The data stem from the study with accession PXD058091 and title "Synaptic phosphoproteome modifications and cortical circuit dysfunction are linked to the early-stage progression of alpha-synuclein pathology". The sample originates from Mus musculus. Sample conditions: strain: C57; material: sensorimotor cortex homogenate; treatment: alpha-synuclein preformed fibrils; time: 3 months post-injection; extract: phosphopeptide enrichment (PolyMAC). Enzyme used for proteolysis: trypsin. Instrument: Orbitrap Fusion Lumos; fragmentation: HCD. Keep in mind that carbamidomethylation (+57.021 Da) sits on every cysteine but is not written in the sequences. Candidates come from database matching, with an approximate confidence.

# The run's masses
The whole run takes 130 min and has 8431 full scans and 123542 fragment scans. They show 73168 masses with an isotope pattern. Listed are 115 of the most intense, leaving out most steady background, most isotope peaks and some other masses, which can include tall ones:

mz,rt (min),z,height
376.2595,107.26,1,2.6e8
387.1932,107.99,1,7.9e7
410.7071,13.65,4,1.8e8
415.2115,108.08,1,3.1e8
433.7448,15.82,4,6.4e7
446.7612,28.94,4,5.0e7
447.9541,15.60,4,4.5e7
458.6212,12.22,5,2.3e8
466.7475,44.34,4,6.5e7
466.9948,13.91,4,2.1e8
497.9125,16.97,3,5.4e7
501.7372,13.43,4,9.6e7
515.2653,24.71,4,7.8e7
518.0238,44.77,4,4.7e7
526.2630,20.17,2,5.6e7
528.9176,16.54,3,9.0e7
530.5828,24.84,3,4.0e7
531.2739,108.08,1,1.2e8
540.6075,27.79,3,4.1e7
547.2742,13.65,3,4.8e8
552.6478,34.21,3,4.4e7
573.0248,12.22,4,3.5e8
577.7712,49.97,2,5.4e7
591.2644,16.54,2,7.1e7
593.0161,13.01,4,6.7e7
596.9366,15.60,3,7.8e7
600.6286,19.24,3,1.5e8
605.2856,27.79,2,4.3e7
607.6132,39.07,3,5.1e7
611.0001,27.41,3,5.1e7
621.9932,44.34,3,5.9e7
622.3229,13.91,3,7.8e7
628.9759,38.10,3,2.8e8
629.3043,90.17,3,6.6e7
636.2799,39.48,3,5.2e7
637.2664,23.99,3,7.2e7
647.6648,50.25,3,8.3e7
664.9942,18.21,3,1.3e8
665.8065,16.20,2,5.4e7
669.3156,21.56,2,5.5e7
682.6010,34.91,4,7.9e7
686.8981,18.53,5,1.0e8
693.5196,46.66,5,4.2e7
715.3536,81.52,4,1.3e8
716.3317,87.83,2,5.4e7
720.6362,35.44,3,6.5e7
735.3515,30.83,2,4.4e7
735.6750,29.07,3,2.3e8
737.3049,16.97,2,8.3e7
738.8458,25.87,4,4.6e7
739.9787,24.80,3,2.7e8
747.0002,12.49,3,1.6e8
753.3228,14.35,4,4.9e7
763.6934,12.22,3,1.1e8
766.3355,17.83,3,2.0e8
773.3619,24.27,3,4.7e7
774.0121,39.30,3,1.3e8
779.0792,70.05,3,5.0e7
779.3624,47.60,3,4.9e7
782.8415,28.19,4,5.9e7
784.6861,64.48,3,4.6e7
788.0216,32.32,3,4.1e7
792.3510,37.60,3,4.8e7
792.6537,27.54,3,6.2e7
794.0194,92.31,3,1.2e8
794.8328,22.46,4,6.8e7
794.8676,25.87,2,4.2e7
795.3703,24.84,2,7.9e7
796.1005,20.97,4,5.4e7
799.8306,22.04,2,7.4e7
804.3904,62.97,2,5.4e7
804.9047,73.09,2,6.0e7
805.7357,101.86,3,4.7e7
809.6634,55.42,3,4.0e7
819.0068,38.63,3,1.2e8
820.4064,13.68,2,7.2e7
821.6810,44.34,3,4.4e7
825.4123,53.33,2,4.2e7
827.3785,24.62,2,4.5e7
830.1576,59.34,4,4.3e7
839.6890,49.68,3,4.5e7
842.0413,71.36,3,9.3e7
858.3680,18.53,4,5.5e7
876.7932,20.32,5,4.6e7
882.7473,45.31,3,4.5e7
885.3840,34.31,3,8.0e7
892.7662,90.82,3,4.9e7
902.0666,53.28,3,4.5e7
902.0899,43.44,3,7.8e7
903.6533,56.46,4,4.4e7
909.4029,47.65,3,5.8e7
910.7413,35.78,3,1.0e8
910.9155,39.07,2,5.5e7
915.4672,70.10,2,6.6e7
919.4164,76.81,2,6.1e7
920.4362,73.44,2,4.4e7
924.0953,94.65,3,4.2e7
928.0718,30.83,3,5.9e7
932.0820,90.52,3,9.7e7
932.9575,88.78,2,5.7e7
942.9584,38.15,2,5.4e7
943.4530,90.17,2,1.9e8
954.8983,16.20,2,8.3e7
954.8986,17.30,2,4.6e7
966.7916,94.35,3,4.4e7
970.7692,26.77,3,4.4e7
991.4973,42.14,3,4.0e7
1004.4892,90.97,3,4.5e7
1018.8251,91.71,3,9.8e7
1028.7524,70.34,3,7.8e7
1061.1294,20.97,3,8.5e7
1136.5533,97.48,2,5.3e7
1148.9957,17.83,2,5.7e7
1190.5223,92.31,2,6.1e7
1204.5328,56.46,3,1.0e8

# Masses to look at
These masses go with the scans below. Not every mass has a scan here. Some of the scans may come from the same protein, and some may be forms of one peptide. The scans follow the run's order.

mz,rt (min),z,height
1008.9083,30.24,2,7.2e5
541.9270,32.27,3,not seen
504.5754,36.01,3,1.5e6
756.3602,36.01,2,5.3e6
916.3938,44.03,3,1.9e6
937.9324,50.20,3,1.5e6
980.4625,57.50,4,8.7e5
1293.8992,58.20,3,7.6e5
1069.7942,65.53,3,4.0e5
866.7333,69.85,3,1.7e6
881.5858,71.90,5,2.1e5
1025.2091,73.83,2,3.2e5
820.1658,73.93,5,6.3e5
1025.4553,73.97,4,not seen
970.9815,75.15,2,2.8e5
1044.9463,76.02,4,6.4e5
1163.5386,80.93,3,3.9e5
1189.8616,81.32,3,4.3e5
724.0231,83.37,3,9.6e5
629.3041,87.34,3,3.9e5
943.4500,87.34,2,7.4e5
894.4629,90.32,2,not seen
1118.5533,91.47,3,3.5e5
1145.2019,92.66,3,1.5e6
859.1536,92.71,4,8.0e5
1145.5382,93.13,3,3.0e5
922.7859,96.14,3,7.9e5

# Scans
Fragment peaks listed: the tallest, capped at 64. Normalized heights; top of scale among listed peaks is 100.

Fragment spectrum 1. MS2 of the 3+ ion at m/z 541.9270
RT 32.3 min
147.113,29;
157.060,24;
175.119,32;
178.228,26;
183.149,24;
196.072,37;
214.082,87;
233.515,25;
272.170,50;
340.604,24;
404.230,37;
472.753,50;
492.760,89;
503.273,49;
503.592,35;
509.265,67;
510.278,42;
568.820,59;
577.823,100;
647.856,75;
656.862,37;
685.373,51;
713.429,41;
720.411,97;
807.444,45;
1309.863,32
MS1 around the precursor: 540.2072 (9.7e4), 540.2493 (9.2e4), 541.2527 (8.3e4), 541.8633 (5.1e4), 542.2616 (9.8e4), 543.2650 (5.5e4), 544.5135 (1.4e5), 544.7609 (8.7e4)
Fragment ions: 175.119 (y1) | 272.170 (y2) | 510.278 (y4) | 720.411 (y6) | 807.444 (y7) | 404.230 (y7++) | 472.753 (y8++) | 577.823 (y10++) | 656.862 (y12++) | 685.373 (y13++) | 568.820 (y10-H2O++) | 647.856 (y12-H2O++) | 157.060 (b2-H3PO4) | 214.082 (b3-H3PO4) | 509.265 (p-H3PO4+++)
Best hit: SS[+79.9663]GGTPLHSPLHTPR (tentative, 60%); or S[+79.9663]SGGTPLHSPLHTPR (tentative, 40%)

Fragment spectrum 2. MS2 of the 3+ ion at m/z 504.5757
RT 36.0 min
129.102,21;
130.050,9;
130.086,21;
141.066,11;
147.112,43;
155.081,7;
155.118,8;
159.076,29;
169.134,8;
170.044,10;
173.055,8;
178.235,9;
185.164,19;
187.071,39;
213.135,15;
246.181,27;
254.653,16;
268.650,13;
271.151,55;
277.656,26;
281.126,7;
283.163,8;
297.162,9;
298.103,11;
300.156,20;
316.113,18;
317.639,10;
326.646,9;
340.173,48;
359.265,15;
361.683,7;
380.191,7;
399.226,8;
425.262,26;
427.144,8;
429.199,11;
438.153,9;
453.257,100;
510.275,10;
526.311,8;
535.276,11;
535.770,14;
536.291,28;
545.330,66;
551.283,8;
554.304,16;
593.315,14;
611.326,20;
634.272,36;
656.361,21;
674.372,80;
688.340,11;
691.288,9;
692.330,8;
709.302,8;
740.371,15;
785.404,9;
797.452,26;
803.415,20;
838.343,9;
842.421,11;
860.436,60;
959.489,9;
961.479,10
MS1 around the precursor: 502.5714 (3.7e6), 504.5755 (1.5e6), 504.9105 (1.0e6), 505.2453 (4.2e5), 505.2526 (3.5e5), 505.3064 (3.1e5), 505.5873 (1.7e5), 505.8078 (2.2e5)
Fragment ions: 147.112 (y1) | 246.181 (y2) | 359.265 (y3) | 545.330 (y5) | 674.372 (y6) | 803.415 (y7) | 860.436 (y8) | 961.479 (y9) | 271.151 (b2) | 438.153 (b3) | 326.646 (b5++) | 709.302 (b6) | 838.343 (b7) | 129.102 (y1-H2O) | 130.086 (y1-NH3) | 656.361 (y6-H2O) | 785.404 (y7-H2O) | 842.421 (y8-H2O) | 340.173 (b3-H3PO4) | 453.257 (b4-H3PO4) | 554.304 (b5-H3PO4) | 634.272 (b5-H2O) | 277.656 (b5-H3PO4++) | 317.639 (b5-H2O++) | 611.326 (b6-H3PO4) | 691.288 (b6-H2O) | 740.371 (b7-H3PO4) | 141.066 (internal TG-H2O) | 159.076 (internal TG) | 187.071 (internal GE) | 298.103 (internal GEE-H2O) | 300.156 (internal GEL) | 316.113 (internal GEE) | 399.226 (internal GELV) | 429.199 (internal EGEL)
Best hit: RNS[+79.9663]LTGEEGELVK (confident, 99%)

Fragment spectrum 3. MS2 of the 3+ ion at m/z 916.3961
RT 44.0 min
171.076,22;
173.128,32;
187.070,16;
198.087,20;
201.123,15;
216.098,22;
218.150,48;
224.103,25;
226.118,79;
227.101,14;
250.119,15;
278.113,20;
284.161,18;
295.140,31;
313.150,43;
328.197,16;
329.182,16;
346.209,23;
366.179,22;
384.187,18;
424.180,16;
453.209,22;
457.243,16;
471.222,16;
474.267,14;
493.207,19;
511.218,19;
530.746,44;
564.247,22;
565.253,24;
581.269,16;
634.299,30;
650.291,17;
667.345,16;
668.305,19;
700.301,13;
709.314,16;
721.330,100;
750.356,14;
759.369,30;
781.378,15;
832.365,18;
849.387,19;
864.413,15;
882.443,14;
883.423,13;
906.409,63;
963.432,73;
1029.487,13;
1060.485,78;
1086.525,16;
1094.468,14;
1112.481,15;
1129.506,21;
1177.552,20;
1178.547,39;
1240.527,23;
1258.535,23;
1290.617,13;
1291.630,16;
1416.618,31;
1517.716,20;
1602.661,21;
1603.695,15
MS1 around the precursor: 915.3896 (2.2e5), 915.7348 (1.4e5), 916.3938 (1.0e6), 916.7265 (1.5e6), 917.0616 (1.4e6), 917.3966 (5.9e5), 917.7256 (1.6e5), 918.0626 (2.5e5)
Fragment ions: 218.150 (y2) | 346.209 (y3) | 474.267 (y4) | 634.299 (y5) | 721.330 (y6) | 849.387 (y7) | 906.409 (y8) | 963.432 (y9) | 1060.485 (y10) | 530.746 (y10++) | 216.098 (b2) | 313.150 (b3) | 201.123 (y2-NH3) | 328.197 (y3-H2O) | 329.182 (y3-NH3) | 457.243 (y4-NH3) | 832.365 (y7-NH3) | 1129.506 (y11-H3PO4) | 565.253 (y11-H3PO4++) | 1416.618 (y14-H3PO4) | 198.087 (b2-H2O) | 295.140 (b3-H2O) | 424.180 (b4-NH3) | 511.218 (b5-NH3) | 581.269 (b6-H2O) | 668.305 (b7-H2O) | 781.378 (b8-H2O) | 883.423 (b9-NH3) | 1086.525 (b11-H2O) | 187.070 (internal GE) | 226.118 (internal PQ) | 384.187 (internal PQSA) | 471.222 (internal PQSAS)
Best hit: QSPQSASLTFGEGTES[+79.9663]PGGQSCQQAK (fairly confident, 95%)

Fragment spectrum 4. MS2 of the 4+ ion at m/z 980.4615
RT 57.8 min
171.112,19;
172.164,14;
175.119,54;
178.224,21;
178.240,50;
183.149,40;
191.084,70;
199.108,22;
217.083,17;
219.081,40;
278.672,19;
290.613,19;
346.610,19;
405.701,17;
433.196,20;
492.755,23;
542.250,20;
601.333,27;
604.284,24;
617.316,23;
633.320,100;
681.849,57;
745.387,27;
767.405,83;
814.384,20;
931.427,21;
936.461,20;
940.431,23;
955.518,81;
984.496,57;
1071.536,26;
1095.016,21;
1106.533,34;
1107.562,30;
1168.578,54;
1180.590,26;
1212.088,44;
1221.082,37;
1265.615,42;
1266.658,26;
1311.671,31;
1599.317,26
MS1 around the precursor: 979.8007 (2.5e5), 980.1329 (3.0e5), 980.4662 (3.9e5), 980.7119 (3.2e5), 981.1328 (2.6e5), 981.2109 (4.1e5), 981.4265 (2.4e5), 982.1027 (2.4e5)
Fragment ions: none
Best hit: none found

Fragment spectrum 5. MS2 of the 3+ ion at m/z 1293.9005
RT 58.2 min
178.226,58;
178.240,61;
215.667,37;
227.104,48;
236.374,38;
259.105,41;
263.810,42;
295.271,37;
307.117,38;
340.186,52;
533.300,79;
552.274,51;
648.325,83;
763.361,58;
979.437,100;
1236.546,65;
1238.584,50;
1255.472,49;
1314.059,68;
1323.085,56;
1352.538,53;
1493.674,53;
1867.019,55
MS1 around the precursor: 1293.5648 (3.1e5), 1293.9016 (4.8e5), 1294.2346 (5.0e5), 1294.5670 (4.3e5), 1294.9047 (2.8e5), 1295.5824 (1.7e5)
Fragment ions: 533.300 (y5) | 648.325 (y6) | 763.361 (y7) | 979.437 (y9) | 1236.546 (y11) | 1323.085 (y25++) | 259.105 (b3) | 227.104 (internal PE) | 340.186 (internal PEL)
Best hit: SNGPTPELLASS[+79.9663]PPDNKSPDEATAADQESEDDLSASR isolated at M+1 (doubtful, 35%); or SNGPT[+79.9663]PELLASSPPDNKSPDEATAADQESEDDLSASR isolated at M+1 (doubtful, 10%); or SNGPTPELLAS[+79.9663]SPPDNKSPDEATAADQESEDDLSASR isolated at M+1 (doubtful, 5%); or SNGPTPELLASSPPDNKS[+79.9663]PDEATAADQESEDDLSASR isolated at M+1 (doubtful, 5%); or anything else (tentative, 45%)

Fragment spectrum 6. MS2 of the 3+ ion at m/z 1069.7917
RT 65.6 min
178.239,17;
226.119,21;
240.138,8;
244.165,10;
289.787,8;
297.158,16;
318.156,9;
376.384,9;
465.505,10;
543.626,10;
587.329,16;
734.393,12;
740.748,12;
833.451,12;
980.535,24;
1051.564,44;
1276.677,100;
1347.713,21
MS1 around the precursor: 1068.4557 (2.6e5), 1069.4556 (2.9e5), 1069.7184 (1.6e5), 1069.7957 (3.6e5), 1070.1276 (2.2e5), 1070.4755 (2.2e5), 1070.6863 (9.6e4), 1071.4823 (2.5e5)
Fragment ions: 587.329 (y5) | 734.393 (y6) | 833.451 (y7) | 980.535 (y8) | 1051.564 (y9) | 1276.677 (y11) | 1347.713 (y12) | 318.156 (b3-H3PO4) | 226.119 (internal PQ) | 297.158 (internal APQ)
Best hit: T[+79.9663]PHGTSEEGHCEEEQAAPQAFVFGQNLR isolated at M+1 (leaning, 70%); or TPHGTS[+79.9663]EEGHCEEEQAAPQAFVFGQNLR isolated at M+1 (doubtful, 10%); or TPHGT[+79.9663]SEEGHCEEEQAAPQAFVFGQNLR isolated at M+1 (doubtful, 5%); or anything else (doubtful, 15%)

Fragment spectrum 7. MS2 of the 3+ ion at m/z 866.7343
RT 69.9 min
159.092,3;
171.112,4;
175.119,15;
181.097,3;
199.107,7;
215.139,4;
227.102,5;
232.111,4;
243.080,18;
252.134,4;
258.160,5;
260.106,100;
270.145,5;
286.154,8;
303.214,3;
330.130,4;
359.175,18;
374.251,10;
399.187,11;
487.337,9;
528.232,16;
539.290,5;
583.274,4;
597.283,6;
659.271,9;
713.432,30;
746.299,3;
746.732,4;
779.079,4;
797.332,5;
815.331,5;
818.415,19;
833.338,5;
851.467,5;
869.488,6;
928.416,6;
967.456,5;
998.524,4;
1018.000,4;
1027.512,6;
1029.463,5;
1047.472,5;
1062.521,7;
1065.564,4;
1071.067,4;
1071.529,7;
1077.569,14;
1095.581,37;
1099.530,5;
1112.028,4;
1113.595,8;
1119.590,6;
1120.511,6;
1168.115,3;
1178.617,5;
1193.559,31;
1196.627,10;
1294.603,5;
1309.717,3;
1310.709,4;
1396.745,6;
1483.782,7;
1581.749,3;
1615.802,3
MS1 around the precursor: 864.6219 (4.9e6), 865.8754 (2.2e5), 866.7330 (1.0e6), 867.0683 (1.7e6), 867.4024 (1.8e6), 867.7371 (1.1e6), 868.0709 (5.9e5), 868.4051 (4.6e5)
Fragment ions: 175.119 (y1) | 303.214 (y2) | 374.251 (y3) | 487.337 (y4) | 713.432 (y6) | 967.456 (y8) | 1193.559 (y10) | 597.283 (y10++) | 1294.603 (y11) | 1581.749 (y14) | 1120.511 (y20++) | 260.106 (b2) | 359.175 (b3) | 869.488 (y8-H3PO4) | 998.524 (y9-H3PO4) | 1095.581 (y10-H3PO4) | 1196.627 (y11-H3PO4) | 1309.717 (y12-H3PO4) | 1396.745 (y13-H3PO4) | 1483.782 (y14-H3PO4) | 1071.529 (y20-H3PO4++) | 243.080 (b2-NH3) | 232.111 (a2) | 171.112 (internal PT-CO) | 181.097 (internal PT-H2O) | 199.107 (internal PT) | 215.139 (internal LT) | 227.102 (internal PE) | 252.134 (internal PTA-H2O) | 270.145 (internal PTA) | 330.130 (internal AEE) | 399.187 (internal PTAE) | 528.232 (internal PTAEE) | 659.271 (internal PTAEEM) | 1310.709 (y12-H3PO4 iso1)
Best hit: MQVPTAEEMSSLTPESS[+79.9663]PELAKR (leaning, 80%); or MQVPTAEEMSSLTPES[+79.9663]SPELAKR (doubtful, 15%)

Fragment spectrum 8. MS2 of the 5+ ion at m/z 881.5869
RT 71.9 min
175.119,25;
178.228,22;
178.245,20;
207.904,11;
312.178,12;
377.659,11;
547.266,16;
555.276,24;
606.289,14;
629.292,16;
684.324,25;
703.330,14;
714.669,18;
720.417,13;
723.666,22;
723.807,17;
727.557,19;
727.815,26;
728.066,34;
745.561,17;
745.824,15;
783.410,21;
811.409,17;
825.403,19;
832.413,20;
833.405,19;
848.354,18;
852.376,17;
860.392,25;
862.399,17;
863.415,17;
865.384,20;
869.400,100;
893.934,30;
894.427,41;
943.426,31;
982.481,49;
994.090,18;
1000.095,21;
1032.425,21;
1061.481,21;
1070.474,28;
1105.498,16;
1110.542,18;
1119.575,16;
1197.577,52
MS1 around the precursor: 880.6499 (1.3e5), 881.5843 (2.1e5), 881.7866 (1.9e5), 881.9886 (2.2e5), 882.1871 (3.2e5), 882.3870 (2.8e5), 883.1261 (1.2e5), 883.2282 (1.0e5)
Fragment ions: 175.119 (y1) | 312.178 (y2) | 555.276 (y4) | 684.324 (y5) | 869.400 (y7) | 982.481 (y8) | 1110.542 (y9) | 1197.577 (y10) | 852.376 (y7-NH3) | 547.266 (y9-NH3++) | 606.289 (b11-H3PO4++) | 825.403 (b15-H3PO4++) | 865.384 (b15-H2O++) | 893.934 (b16-H3PO4++)
Best hit: ARS[+79.9663]ASQDRLEDVTTHHPWPCSTS[+79.9663]QDALSQLGQEGWHR (doubtful, 15%); or ARS[+79.9663]ASQDRLEDVTTHHPWPCS[+79.9663]TSQDALSQLGQEGWHR (doubtful, 15%); or ARSAS[+79.9663]QDRLEDVTTHHPWPCSTS[+79.9663]QDALSQLGQEGWHR (doubtful, 15%); or ARSAS[+79.9663]QDRLEDVTTHHPWPCS[+79.9663]TSQDALSQLGQEGWHR (doubtful, 15%); or anything else (tentative, 40%)

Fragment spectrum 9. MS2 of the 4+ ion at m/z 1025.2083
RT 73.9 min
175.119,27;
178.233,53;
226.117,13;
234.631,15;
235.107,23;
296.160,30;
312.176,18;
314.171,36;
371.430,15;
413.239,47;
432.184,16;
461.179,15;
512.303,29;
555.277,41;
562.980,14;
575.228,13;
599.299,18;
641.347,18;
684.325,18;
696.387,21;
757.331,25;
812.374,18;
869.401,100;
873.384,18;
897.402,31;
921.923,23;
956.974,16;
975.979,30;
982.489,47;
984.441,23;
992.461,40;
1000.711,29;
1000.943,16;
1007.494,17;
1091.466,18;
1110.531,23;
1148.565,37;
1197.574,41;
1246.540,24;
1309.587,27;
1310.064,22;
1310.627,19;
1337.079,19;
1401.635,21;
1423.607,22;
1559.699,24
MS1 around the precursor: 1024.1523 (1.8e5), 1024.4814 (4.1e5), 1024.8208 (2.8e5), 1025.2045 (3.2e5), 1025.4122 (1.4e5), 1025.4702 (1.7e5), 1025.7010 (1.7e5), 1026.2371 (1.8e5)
Fragment ions: 175.119 (y1) | 312.176 (y2) | 555.277 (y4) | 684.325 (y5) | 812.374 (y6) | 869.401 (y7) | 982.489 (y8) | 1110.531 (y9) | 1197.574 (y10) | 599.299 (y10++) | 984.441 (b9-H3PO4) | 1559.699 (b14-H3PO4) | 921.923 (b16-H3PO4++) | 1309.587 (b23-H3PO4++) | 1401.635 (b25-H3PO4++)
Best hit: SAS[+79.9663]QDRLEDVTTHHPWPCSTSQDALSQLGQEGWHR isolated at M+1 (tentative, 50%); or S[+79.9663]ASQDRLEDVTTHHPWPCSTSQDALSQLGQEGWHR isolated at M+1 (tentative, 40%); or anything else (doubtful, 10%)

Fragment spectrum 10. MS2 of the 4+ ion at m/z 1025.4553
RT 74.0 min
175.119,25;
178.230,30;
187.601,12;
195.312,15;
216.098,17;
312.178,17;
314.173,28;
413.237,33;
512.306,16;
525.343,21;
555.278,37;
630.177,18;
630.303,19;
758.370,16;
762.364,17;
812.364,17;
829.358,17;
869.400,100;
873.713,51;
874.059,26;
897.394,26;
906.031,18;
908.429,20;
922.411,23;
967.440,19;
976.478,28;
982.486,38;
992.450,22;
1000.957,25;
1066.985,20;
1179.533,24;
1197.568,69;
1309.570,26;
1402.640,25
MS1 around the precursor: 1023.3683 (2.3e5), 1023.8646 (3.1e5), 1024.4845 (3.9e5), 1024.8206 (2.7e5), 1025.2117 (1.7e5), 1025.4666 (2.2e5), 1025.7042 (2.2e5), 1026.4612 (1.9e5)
Fragment ions: 175.119 (y1) | 312.178 (y2) | 555.278 (y4) | 812.364 (y6) | 869.400 (y7) | 982.486 (y8) | 1197.568 (y10) | 829.358 (b14++) | 906.031 (b23+++) | 1309.570 (b23-H3PO4++)
Best hit: SAS[+79.9663]QDRLEDVTTHHPWPCSTSQDALSQLGQEGWHR isolated at M+2 (doubtful, 35%); or S[+79.9663]ASQDRLEDVTTHHPWPCSTSQDALSQLGQEGWHR isolated at M+2 (doubtful, 30%); or SASQDRLEDVT[+79.9663]THHPWPCSTSQDALSQLGQEGWHR isolated at M+2 (doubtful, 5%); or SASQDRLEDVTT[+79.9663]HHPWPCSTSQDALSQLGQEGWHR isolated at M+2 (doubtful, 5%); or anything else (doubtful, 25%)

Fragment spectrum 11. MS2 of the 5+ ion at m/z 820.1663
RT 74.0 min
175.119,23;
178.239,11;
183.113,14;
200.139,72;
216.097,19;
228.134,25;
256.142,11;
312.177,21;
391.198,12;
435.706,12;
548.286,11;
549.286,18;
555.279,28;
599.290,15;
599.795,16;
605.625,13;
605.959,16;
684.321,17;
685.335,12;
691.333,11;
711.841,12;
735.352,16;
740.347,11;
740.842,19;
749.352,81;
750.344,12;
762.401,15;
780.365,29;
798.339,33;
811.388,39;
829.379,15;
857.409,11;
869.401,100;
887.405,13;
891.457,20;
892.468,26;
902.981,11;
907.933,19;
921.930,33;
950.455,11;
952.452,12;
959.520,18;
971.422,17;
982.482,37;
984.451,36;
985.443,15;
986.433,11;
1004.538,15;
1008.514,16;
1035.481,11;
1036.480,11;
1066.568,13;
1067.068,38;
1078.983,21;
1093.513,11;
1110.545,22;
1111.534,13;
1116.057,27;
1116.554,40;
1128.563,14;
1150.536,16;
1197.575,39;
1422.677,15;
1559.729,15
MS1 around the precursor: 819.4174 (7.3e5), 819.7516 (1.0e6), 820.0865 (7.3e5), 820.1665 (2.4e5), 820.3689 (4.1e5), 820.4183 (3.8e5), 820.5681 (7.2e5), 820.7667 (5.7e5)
Fragment ions: 175.119 (y1) | 312.177 (y2) | 555.279 (y4) | 684.321 (y5) | 869.401 (y7) | 982.482 (y8) | 1110.545 (y9) | 1197.575 (y10) | 599.290 (y10++) | 950.455 (y17++) | 1078.983 (y19++) | 1093.513 (y9-NH3) | 740.347 (y13-NH3++) | 1422.677 (b13-H3PO4) | 711.841 (b13-H3PO4++) | 1559.729 (b14-H3PO4) | 780.365 (b14-H3PO4++) | 921.930 (b16-H3PO4++) | 599.795 (y10++ iso1) | 740.842 (y13-NH3++ iso1)
Best hit: S[+79.9663]ASQDRLEDVTTHHPWPCSTSQDALSQLGQEGWHR (tentative, 50%); or SAS[+79.9663]QDRLEDVTTHHPWPCSTSQDALSQLGQEGWHR (doubtful, 35%); or anything else (doubtful, 15%)

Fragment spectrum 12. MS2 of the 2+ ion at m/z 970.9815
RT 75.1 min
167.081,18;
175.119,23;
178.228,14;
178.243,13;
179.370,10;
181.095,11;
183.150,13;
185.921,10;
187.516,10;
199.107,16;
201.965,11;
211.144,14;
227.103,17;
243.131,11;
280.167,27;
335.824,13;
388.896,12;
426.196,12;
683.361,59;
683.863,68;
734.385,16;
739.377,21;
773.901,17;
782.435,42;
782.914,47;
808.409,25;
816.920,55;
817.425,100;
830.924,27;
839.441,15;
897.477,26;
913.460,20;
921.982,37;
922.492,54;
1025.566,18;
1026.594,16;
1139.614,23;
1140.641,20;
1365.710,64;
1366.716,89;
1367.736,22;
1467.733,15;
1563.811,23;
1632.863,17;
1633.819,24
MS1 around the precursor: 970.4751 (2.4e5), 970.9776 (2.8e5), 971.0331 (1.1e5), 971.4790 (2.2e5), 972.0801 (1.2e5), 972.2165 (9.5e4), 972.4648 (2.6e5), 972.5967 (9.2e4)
Fragment ions: 175.119 (y1) | 897.477 (y7) | 1025.566 (y8) | 1139.614 (y9) | 1365.710 (y11) | 683.361 (y11++) | 1563.811 (y13) | 211.144 (b2) | 773.901 (y13-NH3++) | 816.920 (y14-H3PO4++) | 280.167 (b3-H3PO4) | 183.150 (a2) | 921.982 (p-H3PO4++) | 683.863 (y11++ iso1) | 817.425 (y14-H3PO4++ iso1) | 1366.716 (y11 iso1)
Best hit: LPS[+79.9663]PTPENKDLFFVTR (fairly confident, 85%); or anything else (doubtful, 15%)

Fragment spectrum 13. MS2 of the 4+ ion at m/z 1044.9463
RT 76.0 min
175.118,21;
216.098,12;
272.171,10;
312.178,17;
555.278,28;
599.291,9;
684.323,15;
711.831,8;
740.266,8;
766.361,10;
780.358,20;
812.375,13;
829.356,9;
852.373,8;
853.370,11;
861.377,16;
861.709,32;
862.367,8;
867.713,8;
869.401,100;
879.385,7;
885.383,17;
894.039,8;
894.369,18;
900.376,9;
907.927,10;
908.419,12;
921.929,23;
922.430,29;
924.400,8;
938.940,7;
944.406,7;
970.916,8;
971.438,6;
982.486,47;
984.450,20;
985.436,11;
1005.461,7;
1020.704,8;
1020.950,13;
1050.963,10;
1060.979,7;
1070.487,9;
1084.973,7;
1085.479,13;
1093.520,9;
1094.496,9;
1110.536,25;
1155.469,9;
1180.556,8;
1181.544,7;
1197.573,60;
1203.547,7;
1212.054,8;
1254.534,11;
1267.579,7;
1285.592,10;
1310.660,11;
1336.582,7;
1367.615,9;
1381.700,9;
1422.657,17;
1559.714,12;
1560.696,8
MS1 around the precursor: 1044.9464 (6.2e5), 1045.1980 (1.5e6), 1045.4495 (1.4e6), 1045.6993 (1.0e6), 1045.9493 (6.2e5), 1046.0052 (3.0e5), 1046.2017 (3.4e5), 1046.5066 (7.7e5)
Fragment ions: 175.118 (y1) | 312.178 (y2) | 555.278 (y4) | 684.323 (y5) | 812.375 (y6) | 869.401 (y7) | 982.486 (y8) | 1110.536 (y9) | 1197.573 (y10) | 599.291 (y10++) | 1310.660 (y11) | 1381.700 (y12) | 1203.547 (y30+++) | 829.356 (b14++) | 970.916 (b16++) | 852.373 (y7-NH3) | 1093.520 (y9-NH3) | 1180.556 (y10-NH3) | 984.450 (b9-H3PO4) | 1285.592 (b12-H3PO4) | 1422.657 (b13-H3PO4) | 711.831 (b13-H3PO4++) | 1559.714 (b14-H3PO4) | 780.358 (b14-H3PO4++) | 921.929 (b16-H3PO4++) | 216.098 (internal SQ) | 922.430 (b16-H3PO4++ iso1)
Best hit: SAS[+79.9663]QDRLEDVTTHHPWPCS[+79.9663]TSQDALSQLGQEGWHR (doubtful, 20%); or SAS[+79.9663]QDRLEDVTTHHPWPCSTS[+79.9663]QDALSQLGQEGWHR (doubtful, 20%); or S[+79.9663]ASQDRLEDVTTHHPWPCS[+79.9663]TSQDALSQLGQEGWHR (doubtful, 15%); or S[+79.9663]ASQDRLEDVTTHHPWPCSTS[+79.9663]QDALSQLGQEGWHR (doubtful, 15%); or anything else (doubtful, 30%)

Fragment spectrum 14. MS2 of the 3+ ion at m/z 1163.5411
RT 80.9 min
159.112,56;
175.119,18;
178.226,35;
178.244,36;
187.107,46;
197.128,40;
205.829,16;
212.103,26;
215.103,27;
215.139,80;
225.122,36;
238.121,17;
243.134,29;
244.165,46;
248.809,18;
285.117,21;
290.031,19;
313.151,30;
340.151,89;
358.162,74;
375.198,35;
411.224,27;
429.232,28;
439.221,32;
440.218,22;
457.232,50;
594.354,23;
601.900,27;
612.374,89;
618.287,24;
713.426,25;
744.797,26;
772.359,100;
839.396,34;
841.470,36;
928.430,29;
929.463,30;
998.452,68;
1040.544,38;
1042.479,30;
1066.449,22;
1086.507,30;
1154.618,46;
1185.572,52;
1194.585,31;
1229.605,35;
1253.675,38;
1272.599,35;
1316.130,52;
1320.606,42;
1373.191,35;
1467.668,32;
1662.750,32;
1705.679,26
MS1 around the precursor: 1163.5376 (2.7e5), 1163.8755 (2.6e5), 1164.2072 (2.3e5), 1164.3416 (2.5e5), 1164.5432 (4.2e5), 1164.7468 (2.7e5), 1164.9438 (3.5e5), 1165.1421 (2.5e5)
Fragment ions: 175.119 (y1) | 375.198 (y3) | 618.287 (y6) | 772.359 (y8) | 998.452 (y10) | 187.107 (b2) | 313.151 (b4-H2O) | 159.112 (a2)
Best hit: SVSGASTGLSSSPLSSPRSPVFSFS[+79.9663]PEPGAGDEAR isolated at M+1 (doubtful, 20%); or SVSGASTGLSSSPLSSPRS[+79.9663]PVFSFSPEPGAGDEAR isolated at M+1 (doubtful, 10%); or SVSGASTGLSSS[+79.9663]PLSSPRSPVFSFSPEPGAGDEAR isolated at M+1 (doubtful, 5%); or SVSGASTGLSSSPLSSPRSPVFS[+79.9663]FSPEPGAGDEAR isolated at M+1 (doubtful, 5%); or anything else (tentative, 60%)

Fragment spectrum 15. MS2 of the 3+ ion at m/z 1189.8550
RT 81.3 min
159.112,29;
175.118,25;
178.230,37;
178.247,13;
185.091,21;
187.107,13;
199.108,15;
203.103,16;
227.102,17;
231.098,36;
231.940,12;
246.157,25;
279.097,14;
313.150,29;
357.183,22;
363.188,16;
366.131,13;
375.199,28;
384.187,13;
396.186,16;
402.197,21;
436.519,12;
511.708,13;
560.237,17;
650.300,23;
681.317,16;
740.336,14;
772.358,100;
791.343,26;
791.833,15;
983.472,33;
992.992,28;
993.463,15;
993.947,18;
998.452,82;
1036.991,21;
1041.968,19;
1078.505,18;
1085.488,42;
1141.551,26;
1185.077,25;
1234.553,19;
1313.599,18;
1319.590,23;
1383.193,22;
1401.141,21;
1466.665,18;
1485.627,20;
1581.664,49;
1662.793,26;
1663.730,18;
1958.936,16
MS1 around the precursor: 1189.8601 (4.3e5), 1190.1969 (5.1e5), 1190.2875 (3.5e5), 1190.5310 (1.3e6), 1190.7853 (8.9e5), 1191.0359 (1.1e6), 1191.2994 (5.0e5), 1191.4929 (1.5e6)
Fragment ions: 175.118 (y1) | 246.157 (y2) | 375.199 (y3) | 772.358 (y8) | 998.452 (y10) | 1085.488 (y11) | 1319.590 (y13) | 1466.665 (y14) | 1662.793 (y16) | 1041.968 (y19++) | 187.107 (b2) | 402.197 (b5) | 1485.627 (b16) | 357.183 (y3-H2O) | 992.992 (y19-H3PO4++) | 1185.077 (y23-H3PO4++) | 313.150 (b4-H2O) | 384.187 (b5-H2O) | 159.112 (a2) | 185.091 (internal SP) | 199.108 (internal PE-CO) | 227.102 (internal PE)
Best hit: SVSGASTGLSSS[+79.9663]PLSSPRS[+79.9663]PVFSFSPEPGAGDEAR (tentative, 40%); or SVSGASTGLSSSPLSS[+79.9663]PRS[+79.9663]PVFSFSPEPGAGDEAR (doubtful, 10%); or SVSGASTGLS[+79.9663]SSPLSSPRS[+79.9663]PVFSFSPEPGAGDEAR (doubtful, 10%); or SVSGASTGLSS[+79.9663]SPLSSPRS[+79.9663]PVFSFSPEPGAGDEAR (doubtful, 10%); or anything else (doubtful, 30%)

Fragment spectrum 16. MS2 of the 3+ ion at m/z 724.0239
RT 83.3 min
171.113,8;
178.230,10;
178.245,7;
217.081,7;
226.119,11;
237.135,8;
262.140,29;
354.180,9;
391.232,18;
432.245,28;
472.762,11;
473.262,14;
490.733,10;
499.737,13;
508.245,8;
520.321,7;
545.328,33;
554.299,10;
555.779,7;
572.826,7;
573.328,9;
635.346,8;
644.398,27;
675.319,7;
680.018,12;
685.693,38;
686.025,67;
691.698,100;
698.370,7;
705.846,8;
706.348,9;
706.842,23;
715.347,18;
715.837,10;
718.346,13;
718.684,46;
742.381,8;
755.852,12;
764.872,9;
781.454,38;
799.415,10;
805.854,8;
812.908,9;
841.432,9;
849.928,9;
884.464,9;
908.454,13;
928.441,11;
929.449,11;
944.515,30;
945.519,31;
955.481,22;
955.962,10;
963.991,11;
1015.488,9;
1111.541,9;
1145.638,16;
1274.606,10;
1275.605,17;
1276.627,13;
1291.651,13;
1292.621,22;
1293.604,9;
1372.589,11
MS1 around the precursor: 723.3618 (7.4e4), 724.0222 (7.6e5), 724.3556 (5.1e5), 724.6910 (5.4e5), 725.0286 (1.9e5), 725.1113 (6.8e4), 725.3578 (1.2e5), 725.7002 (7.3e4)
Fragment ions: 262.140 (y2) | 432.245 (y4) | 545.328 (y5) | 644.398 (y6) | 781.454 (y7) | 391.232 (y7++) | 944.515 (y8) | 472.762 (y8++) | 572.826 (y10++) | 554.299 (b5-H3PO4) | 742.381 (b7-H3PO4) | 799.415 (b8-H3PO4) | 928.441 (b9-H3PO4) | 1015.488 (b10-H3PO4) | 508.245 (b10-H3PO4++) | 1372.589 (b12-NH3) | 718.346 (p-NH3+++) | 573.328 (y10++ iso1) | 929.449 (b9-H3PO4 iso1) | 945.519 (y8 iso1)
Best hit: QRSLS[+79.9663]TSGESLYHVLGLDK (tentative, 40%); or QRS[+79.9663]LSTSGESLYHVLGLDK (doubtful, 30%); or QRSLSTS[+79.9663]GESLYHVLGLDK (doubtful, 15%); or QRSLST[+79.9663]SGESLYHVLGLDK (doubtful, 10%)

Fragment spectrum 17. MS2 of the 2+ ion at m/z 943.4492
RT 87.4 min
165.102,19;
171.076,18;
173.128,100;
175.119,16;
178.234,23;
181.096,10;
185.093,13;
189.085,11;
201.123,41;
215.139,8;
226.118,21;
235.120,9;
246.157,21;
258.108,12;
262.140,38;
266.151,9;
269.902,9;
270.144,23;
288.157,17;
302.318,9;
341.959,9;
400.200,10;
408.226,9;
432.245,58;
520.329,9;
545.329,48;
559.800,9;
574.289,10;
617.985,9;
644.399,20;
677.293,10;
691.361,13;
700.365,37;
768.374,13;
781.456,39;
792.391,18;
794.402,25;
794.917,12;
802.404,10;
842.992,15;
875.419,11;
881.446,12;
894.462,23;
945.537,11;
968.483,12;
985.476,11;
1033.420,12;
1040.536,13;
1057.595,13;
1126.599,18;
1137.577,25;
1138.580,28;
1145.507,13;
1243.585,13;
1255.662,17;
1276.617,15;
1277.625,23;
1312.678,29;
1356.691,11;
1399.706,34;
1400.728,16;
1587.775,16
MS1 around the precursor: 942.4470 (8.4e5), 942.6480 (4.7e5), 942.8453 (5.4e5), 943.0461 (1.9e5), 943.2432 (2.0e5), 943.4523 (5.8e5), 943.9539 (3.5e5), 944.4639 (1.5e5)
Fragment ions: 262.140 (y2) | 432.245 (y4) | 545.329 (y5) | 644.399 (y6) | 781.456 (y7) | 1057.595 (y9) | 201.123 (b2) | 288.157 (b3) | 1255.662 (y11-H3PO4) | 1312.678 (y12-H3PO4) | 700.365 (y13-H3PO4++) | 794.402 (y15-H3PO4++) | 270.144 (b3-H2O) | 1243.585 (b12-H3PO4) | 173.128 (a2) | 894.462 (p-H3PO4++) | 171.076 (internal ST-H2O) | 189.085 (internal ST) | 400.200 (internal YHV)
Best hit: SLSTSGES[+79.9663]LYHVLGLDK (fairly confident, 95%)

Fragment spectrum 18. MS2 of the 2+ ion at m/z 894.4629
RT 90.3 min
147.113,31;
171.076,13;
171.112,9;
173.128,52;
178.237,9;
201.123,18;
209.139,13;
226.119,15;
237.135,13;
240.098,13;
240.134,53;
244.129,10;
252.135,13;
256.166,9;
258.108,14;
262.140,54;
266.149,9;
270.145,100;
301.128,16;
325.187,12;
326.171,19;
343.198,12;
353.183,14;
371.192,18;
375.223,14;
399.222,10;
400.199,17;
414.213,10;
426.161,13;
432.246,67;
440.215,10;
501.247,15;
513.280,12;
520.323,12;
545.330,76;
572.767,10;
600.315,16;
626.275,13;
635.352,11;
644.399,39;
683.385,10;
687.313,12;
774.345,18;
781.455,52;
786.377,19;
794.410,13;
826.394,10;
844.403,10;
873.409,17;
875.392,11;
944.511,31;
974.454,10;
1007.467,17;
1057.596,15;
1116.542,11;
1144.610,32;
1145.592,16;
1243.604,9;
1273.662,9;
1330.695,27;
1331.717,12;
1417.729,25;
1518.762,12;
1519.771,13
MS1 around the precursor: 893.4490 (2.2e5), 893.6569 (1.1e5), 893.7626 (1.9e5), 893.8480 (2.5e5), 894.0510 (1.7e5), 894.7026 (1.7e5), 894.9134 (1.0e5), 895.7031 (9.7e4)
Relative to scan 17, the neutral mass is about 97.97 Da lighter. Shared peaks include that scan's b2, y2, y4, y5, y6, y7 and y9.
Fragment ions: 147.113 (y1) | 262.140 (y2) | 375.223 (y3) | 432.246 (y4) | 545.330 (y5) | 644.399 (y6) | 781.455 (y7) | 944.511 (y8) | 1057.596 (y9) | 1330.695 (y12) | 1417.729 (y13) | 794.410 (y15++) | 201.123 (b2) | 270.145 (b3) | 371.192 (b4) | 844.403 (b9) | 1007.467 (b10) | 572.767 (b11++) | 1243.604 (b12) | 244.129 (y2-H2O) | 252.135 (b3-H2O) | 353.183 (b4-H2O) | 440.215 (b5-H2O) | 626.275 (b7-H2O) | 826.394 (b9-H2O) | 173.128 (a2) | 343.198 (a4) | 171.076 (internal S[-18.0106]T) | 171.112 (internal LG) | 209.139 (internal HV-CO) | 237.135 (internal HV) | 240.098 (internal S[-18.0106]TS-H2O) | 258.108 (internal S[-18.0106]TS) | 301.128 (internal YH) | 399.222 (internal LGLD) | 400.199 (internal YHV) | 414.213 (internal LYH) | 501.247 (internal SLYH) | 513.280 (internal LYHV)
Best hit: SLS[-18.0106]TSGESLYHVLGLDK (fairly confident, 85%); or anything else (doubtful, 15%)

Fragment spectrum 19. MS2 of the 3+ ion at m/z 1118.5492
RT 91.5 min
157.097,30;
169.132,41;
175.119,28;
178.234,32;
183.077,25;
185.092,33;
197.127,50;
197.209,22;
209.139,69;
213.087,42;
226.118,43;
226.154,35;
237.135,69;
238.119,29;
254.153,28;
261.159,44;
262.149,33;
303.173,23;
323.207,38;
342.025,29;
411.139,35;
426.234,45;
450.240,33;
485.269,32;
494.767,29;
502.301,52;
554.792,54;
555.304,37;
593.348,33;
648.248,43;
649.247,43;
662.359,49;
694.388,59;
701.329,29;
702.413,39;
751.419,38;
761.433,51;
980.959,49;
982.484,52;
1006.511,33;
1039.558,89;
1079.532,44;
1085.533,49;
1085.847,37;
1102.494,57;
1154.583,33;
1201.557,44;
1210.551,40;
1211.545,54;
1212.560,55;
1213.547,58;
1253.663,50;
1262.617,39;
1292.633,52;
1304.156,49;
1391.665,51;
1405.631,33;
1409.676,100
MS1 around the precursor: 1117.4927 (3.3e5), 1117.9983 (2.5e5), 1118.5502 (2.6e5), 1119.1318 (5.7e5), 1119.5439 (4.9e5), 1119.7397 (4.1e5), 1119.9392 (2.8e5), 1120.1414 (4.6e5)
Fragment ions: 175.119 (y1) | 262.149 (y2) | 593.348 (y5) | 694.388 (y6) | 1039.558 (y9) | 237.135 (b2) | 662.359 (b7) | 761.433 (b8) | 554.792 (y10-H2O++) | 494.767 (b11-H3PO4++) | 1391.665 (b15-H3PO4) | 209.139 (a2) | 426.234 (internal PASAV)
Best hit: HVPASAVVSS[+79.9663]AMNSAPVLGTSPSSPTFTFALSR (doubtful, 25%); or HVPASAVVS[+79.9663]SAMNSAPVLGTSPSSPTFTFALSR (doubtful, 25%); or HVPASAVVSSAMNSAPVLGTSPSS[+79.9663]PTFTFALSR (doubtful, 20%); or HVPASAVVSSAMNSAPVLGTS[+79.9663]PSSPTFTFALSR (doubtful, 10%); or anything else (doubtful, 20%)

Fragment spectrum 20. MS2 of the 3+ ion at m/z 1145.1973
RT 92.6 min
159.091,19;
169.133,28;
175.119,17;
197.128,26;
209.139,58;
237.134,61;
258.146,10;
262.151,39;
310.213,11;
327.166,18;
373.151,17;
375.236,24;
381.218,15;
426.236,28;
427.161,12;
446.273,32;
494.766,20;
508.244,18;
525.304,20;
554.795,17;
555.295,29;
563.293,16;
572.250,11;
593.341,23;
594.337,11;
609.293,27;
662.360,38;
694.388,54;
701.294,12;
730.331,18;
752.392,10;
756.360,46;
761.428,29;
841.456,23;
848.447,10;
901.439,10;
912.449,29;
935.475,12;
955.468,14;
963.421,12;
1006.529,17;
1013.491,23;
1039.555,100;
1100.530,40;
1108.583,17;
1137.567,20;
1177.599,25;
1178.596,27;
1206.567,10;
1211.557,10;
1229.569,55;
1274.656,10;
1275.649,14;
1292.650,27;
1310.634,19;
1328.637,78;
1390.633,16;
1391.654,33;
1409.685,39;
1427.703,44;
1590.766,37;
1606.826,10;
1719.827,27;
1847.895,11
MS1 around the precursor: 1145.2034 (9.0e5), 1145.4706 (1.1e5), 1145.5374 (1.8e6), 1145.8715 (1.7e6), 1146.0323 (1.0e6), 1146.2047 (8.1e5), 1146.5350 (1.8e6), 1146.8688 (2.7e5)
Fragment ions: 175.119 (y1) | 262.151 (y2) | 375.236 (y3) | 446.273 (y4) | 593.341 (y5) | 694.388 (y6) | 841.456 (y7) | 1039.555 (y9) | 1206.567 (y10) | 1390.633 (y12) | 237.134 (b2) | 563.293 (b6) | 662.360 (b7) | 761.428 (b8) | 381.218 (b8++) | 1006.529 (b11) | 1137.567 (b12) | 1409.685 (b15) | 1108.583 (y10-H3PO4) | 554.795 (y10-H3PO4++) | 1292.650 (y12-H3PO4) | 730.331 (y13-H3PO4++) | 494.766 (b11-H2O++) | 209.139 (a2) | 169.133 (internal VP-CO) | 197.128 (internal VP) | 258.146 (internal SAV) | 310.213 (internal PVL) | 327.166 (internal PASA) | 426.236 (internal PASAV) | 525.304 (internal PASAVV)
Best hit: HVPASAVVSSAMNSAPVLGTS[+79.9663]PSS[+79.9663]PTFTFALSR (fairly confident, 95%)
Probable second peptide in the scan: WGEAGAEYVVESTGVFTTMEK, 2+, precursor 1146.03. Ions: 373.151 (b3) | 508.244 (y4) | 572.250 (b6) | 609.293 (y5) | 701.294 (b7) | 756.360 (y6) | 912.449 (y8) | 963.421 (b9) | 1013.491 (y9) | 1100.530 (y10) | 1229.569 (y11) | 1328.637 (y12) | 1427.703 (y13) | 1590.766 (y14)

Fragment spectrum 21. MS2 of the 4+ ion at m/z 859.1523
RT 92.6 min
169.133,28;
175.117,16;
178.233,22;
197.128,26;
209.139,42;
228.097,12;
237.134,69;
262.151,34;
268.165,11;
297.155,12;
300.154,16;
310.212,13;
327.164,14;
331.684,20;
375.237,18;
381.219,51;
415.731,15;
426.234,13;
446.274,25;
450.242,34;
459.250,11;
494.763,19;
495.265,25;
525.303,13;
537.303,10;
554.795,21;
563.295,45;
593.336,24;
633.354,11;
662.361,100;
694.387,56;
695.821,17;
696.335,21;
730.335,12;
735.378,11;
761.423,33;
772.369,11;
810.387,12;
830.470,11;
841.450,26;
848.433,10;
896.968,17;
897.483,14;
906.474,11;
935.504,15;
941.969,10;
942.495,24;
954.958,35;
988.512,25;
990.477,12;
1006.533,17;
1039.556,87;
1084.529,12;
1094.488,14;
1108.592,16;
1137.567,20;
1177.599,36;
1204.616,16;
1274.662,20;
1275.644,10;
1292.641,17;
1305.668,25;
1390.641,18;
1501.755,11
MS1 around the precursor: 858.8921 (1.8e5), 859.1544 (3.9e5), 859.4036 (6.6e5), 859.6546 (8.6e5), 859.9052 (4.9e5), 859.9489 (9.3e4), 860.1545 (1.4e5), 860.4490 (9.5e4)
The same neutral mass as scan 20, at another charge and at about the same time. The peaks in common include that scan's y2, y3, y4, y5, y6, y7, y9 and y12.
Fragment ions: 175.117 (y1) | 262.151 (y2) | 375.237 (y3) | 446.274 (y4) | 593.336 (y5) | 694.387 (y6) | 841.450 (y7) | 942.495 (y8) | 1039.556 (y9) | 1390.641 (y12) | 695.821 (y12++) | 237.134 (b2) | 563.295 (b6) | 662.361 (b7) | 331.684 (b7++) | 761.423 (b8) | 381.219 (b8++) | 935.504 (b10) | 1006.533 (b11) | 1137.567 (b12) | 1108.592 (y10-H3PO4) | 554.795 (y10-H3PO4++) | 1292.641 (y12-H3PO4) | 730.335 (y13-H3PO4++) | 415.731 (b9-H2O++) | 459.250 (b10-H2O++) | 988.512 (b11-H2O) | 494.763 (b11-H2O++) | 696.335 (b15-H2O++) | 209.139 (a2) | 169.133 (internal VP-CO) | 197.128 (internal VP) | 268.165 (internal VPA) | 310.212 (internal PVL) | 327.164 (internal PASA) | 426.234 (internal PASAV) | 525.303 (internal PASAVV)
Best hit: HVPASAVVSSAMNSAPVLGTS[+79.9663]PSS[+79.9663]PTFTFALSR (leaning, 80%); or HVPASAVVSSAMNS[+79.9663]APVLGTSPSS[+79.9663]PTFTFALSR (doubtful, 15%)

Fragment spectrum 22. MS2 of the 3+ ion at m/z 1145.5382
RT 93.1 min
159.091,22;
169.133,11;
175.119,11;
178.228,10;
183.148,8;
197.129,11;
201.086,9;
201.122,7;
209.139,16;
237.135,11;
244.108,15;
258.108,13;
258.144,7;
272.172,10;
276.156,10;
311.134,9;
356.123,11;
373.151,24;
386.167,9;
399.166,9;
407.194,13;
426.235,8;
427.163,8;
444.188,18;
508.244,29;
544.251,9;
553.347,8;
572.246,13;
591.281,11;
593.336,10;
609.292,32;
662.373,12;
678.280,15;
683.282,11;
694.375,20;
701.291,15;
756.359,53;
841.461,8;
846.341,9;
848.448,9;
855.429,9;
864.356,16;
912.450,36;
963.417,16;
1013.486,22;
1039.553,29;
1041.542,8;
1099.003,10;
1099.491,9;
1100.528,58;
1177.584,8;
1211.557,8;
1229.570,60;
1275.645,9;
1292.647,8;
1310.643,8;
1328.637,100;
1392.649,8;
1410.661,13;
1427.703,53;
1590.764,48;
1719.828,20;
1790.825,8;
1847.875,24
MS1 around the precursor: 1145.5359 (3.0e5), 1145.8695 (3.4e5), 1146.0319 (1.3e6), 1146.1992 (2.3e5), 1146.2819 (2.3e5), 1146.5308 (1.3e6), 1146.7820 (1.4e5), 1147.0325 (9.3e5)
Fragment ions: 175.119 (y1) | 593.336 (y5) | 694.375 (y6) | 841.461 (y7) | 1039.553 (y9) | 237.135 (b2) | 662.373 (b7) | 848.448 (b9) | 1292.647 (y12-H3PO4) | 1392.649 (b15-NH3) | 1013.486 (b21-H2O++) | 209.139 (a2)
Best hit: HVPASAVVSSAMNSAPVLGTS[+79.9663]PSS[+79.9663]PTFTFALSR isolated at M+1 (doubtful, 15%); or HVPASAVVSS[+79.9663]AMNSAPVLGTSPSS[+79.9663]PTFTFALSR isolated at M+1 (doubtful, 5%); or HVPASAVVSSAMNSAPVLGTS[+79.9663]PS[+79.9663]SPTFTFALSR isolated at M+1 (doubtful, 5%); or anything else (leaning, 75%)

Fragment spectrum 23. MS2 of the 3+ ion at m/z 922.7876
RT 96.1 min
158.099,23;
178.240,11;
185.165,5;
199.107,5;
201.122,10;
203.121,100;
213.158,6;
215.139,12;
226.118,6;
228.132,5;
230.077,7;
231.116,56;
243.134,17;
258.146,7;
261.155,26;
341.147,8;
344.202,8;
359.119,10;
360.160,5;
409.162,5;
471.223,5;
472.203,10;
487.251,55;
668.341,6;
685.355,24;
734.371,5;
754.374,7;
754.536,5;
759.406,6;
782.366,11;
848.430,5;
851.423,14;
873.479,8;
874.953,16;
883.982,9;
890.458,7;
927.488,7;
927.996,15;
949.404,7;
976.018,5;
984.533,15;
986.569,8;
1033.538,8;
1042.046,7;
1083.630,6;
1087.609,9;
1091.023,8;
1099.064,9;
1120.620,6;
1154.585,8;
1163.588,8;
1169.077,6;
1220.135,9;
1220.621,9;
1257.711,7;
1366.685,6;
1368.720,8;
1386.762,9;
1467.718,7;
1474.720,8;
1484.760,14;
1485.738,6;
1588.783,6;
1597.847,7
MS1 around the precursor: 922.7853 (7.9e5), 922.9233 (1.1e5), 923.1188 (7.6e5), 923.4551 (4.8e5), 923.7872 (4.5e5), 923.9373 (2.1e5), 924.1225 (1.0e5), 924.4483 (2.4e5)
Fragment ions: 261.155 (y2) | 487.251 (y4) | 685.355 (y6) | 949.404 (y8) | 231.116 (b2) | 344.202 (b3) | 754.374 (y7-H3PO4) | 851.423 (y8-H3PO4) | 1120.620 (y10-H3PO4) | 1368.720 (y12-H3PO4) | 782.366 (y13-H2O++) | 883.982 (y16-H3PO4++) | 927.488 (y17-H3PO4++) | 203.121 (a2) | 185.165 (internal VI-CO) | 199.107 (internal PT) | 201.122 (internal LS) | 213.158 (internal VI) | 215.139 (internal IE-CO) | 230.077 (internal ND) | 243.134 (internal IE) | 258.146 (internal LSG) | 341.147 (internal PEN) | 359.119 (internal END) | 472.203 (internal IEND) | 927.996 (y17-H3PO4++ iso1)
Best hit: MVIENDLSGLIDFTRLPS[+79.9663]PTPENK (fairly confident, 90%)

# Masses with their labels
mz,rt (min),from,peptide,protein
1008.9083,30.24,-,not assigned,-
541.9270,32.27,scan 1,SS[+79.9663]GGTPLHSPLHTPR (site uncertain),Brsk1
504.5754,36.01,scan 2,RNS[+79.9663]LTGEEGELVK,Sgpp1
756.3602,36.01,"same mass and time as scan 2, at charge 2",RNS[+79.9663]LTGEEGELVK,Sgpp1
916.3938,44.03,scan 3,QSPQSASLTFGEGTES[+79.9663]PGGQSCQQAK,Farp1
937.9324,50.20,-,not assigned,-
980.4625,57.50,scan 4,not assigned,-
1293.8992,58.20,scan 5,SNGPTPELLASS[+79.9663]PPDNKSPDEATAADQESEDDLSASR isolated at M+1 (only a guess),"Farp1, if the peptide is right"
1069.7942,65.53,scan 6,T[+79.9663]PHGTSEEGHCEEEQAAPQAFVFGQNLR isolated at M+1 (site uncertain),Ranbp3
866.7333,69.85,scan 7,MQVPTAEEMSSLTPESS[+79.9663]PELAKR (site uncertain),Brsk1
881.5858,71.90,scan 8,ARS[+79.9663]ASQDRLEDVTTHHPWPCSTS[+79.9663]QDALSQLGQEGWHR (only a guess),"Arhgap23, if the peptide is right"
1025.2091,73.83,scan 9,SAS[+79.9663]QDRLEDVTTHHPWPCSTSQDALSQLGQEGWHR isolated at M+1 (site uncertain),Arhgap23
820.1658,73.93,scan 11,S[+79.9663]ASQDRLEDVTTHHPWPCSTSQDALSQLGQEGWHR (site uncertain),Arhgap23
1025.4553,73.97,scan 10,SAS[+79.9663]QDRLEDVTTHHPWPCSTSQDALSQLGQEGWHR isolated at M+2 (only a guess),"Arhgap23, if the peptide is right"
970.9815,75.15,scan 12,LPS[+79.9663]PTPENKDLFFVTR,Dab2ip
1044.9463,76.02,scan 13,SAS[+79.9663]QDRLEDVTTHHPWPCS[+79.9663]TSQDALSQLGQEGWHR (only a guess),"Arhgap23, if the peptide is right"
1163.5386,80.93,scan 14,SVSGASTGLSSSPLSSPRSPVFSFS[+79.9663]PEPGAGDEAR isolated at M+1 (only a guess),"Brsk1, if the peptide is right"
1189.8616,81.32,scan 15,SVSGASTGLSSS[+79.9663]PLSSPRS[+79.9663]PVFSFSPEPGAGDEAR (only a guess),"Brsk1, if the peptide is right"
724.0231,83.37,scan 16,QRSLS[+79.9663]TSGESLYHVLGLDK (site uncertain),Dnajc5
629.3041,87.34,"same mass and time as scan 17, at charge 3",SLSTSGES[+79.9663]LYHVLGLDK,Dnajc5
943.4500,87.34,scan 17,SLSTSGES[+79.9663]LYHVLGLDK,Dnajc5
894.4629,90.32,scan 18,SLS[-18.0106]TSGESLYHVLGLDK,Dnajc5
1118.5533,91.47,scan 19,HVPASAVVSS[+79.9663]AMNSAPVLGTSPSSPTFTFALSR (only a guess),"Arhgap23, if the peptide is right"
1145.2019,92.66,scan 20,HVPASAVVSSAMNSAPVLGTS[+79.9663]PSS[+79.9663]PTFTFALSR,Arhgap23
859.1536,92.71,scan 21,HVPASAVVSSAMNSAPVLGTS[+79.9663]PSS[+79.9663]PTFTFALSR (site uncertain),Arhgap23
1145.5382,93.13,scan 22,HVPASAVVSSAMNSAPVLGTS[+79.9663]PSS[+79.9663]PTFTFALSR isolated at M+1 (only a guess),"Arhgap23, if the peptide is right"
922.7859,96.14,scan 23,MVIENDLSGLIDFTRLPS[+79.9663]PTPENK,Dab2ip

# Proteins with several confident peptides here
- Scans 1 and 7: 2 peptides of Serine/threonine-protein kinase BRSK1 (Brsk1, Q5RJI5). These scans cover residues 511-525 and 571-593 of its 778 residues. Scans 14 and 15 may belong here too.
- Scans 9, 11, 20 and 21: 2 peptides of Rho GTPase-activating protein 23 (Arhgap23, Q69ZH9). These scans cover residues 314-348 and 559-591 of its 1483 residues. Scans 8, 10, 13, 19 and 22 may belong here too.
- Scans 12 and 23: 2 peptides of Disabled homolog 2-interacting protein (Dab2ip, Q3UHC7). These scans cover residues 685-715 of its 1189 residues.
- Scans 16, 17 and 18: 2 peptides of DnaJ homolog subfamily C member 5 (Dnajc5, P60904). These scans cover residues 6-24 of its 198 residues.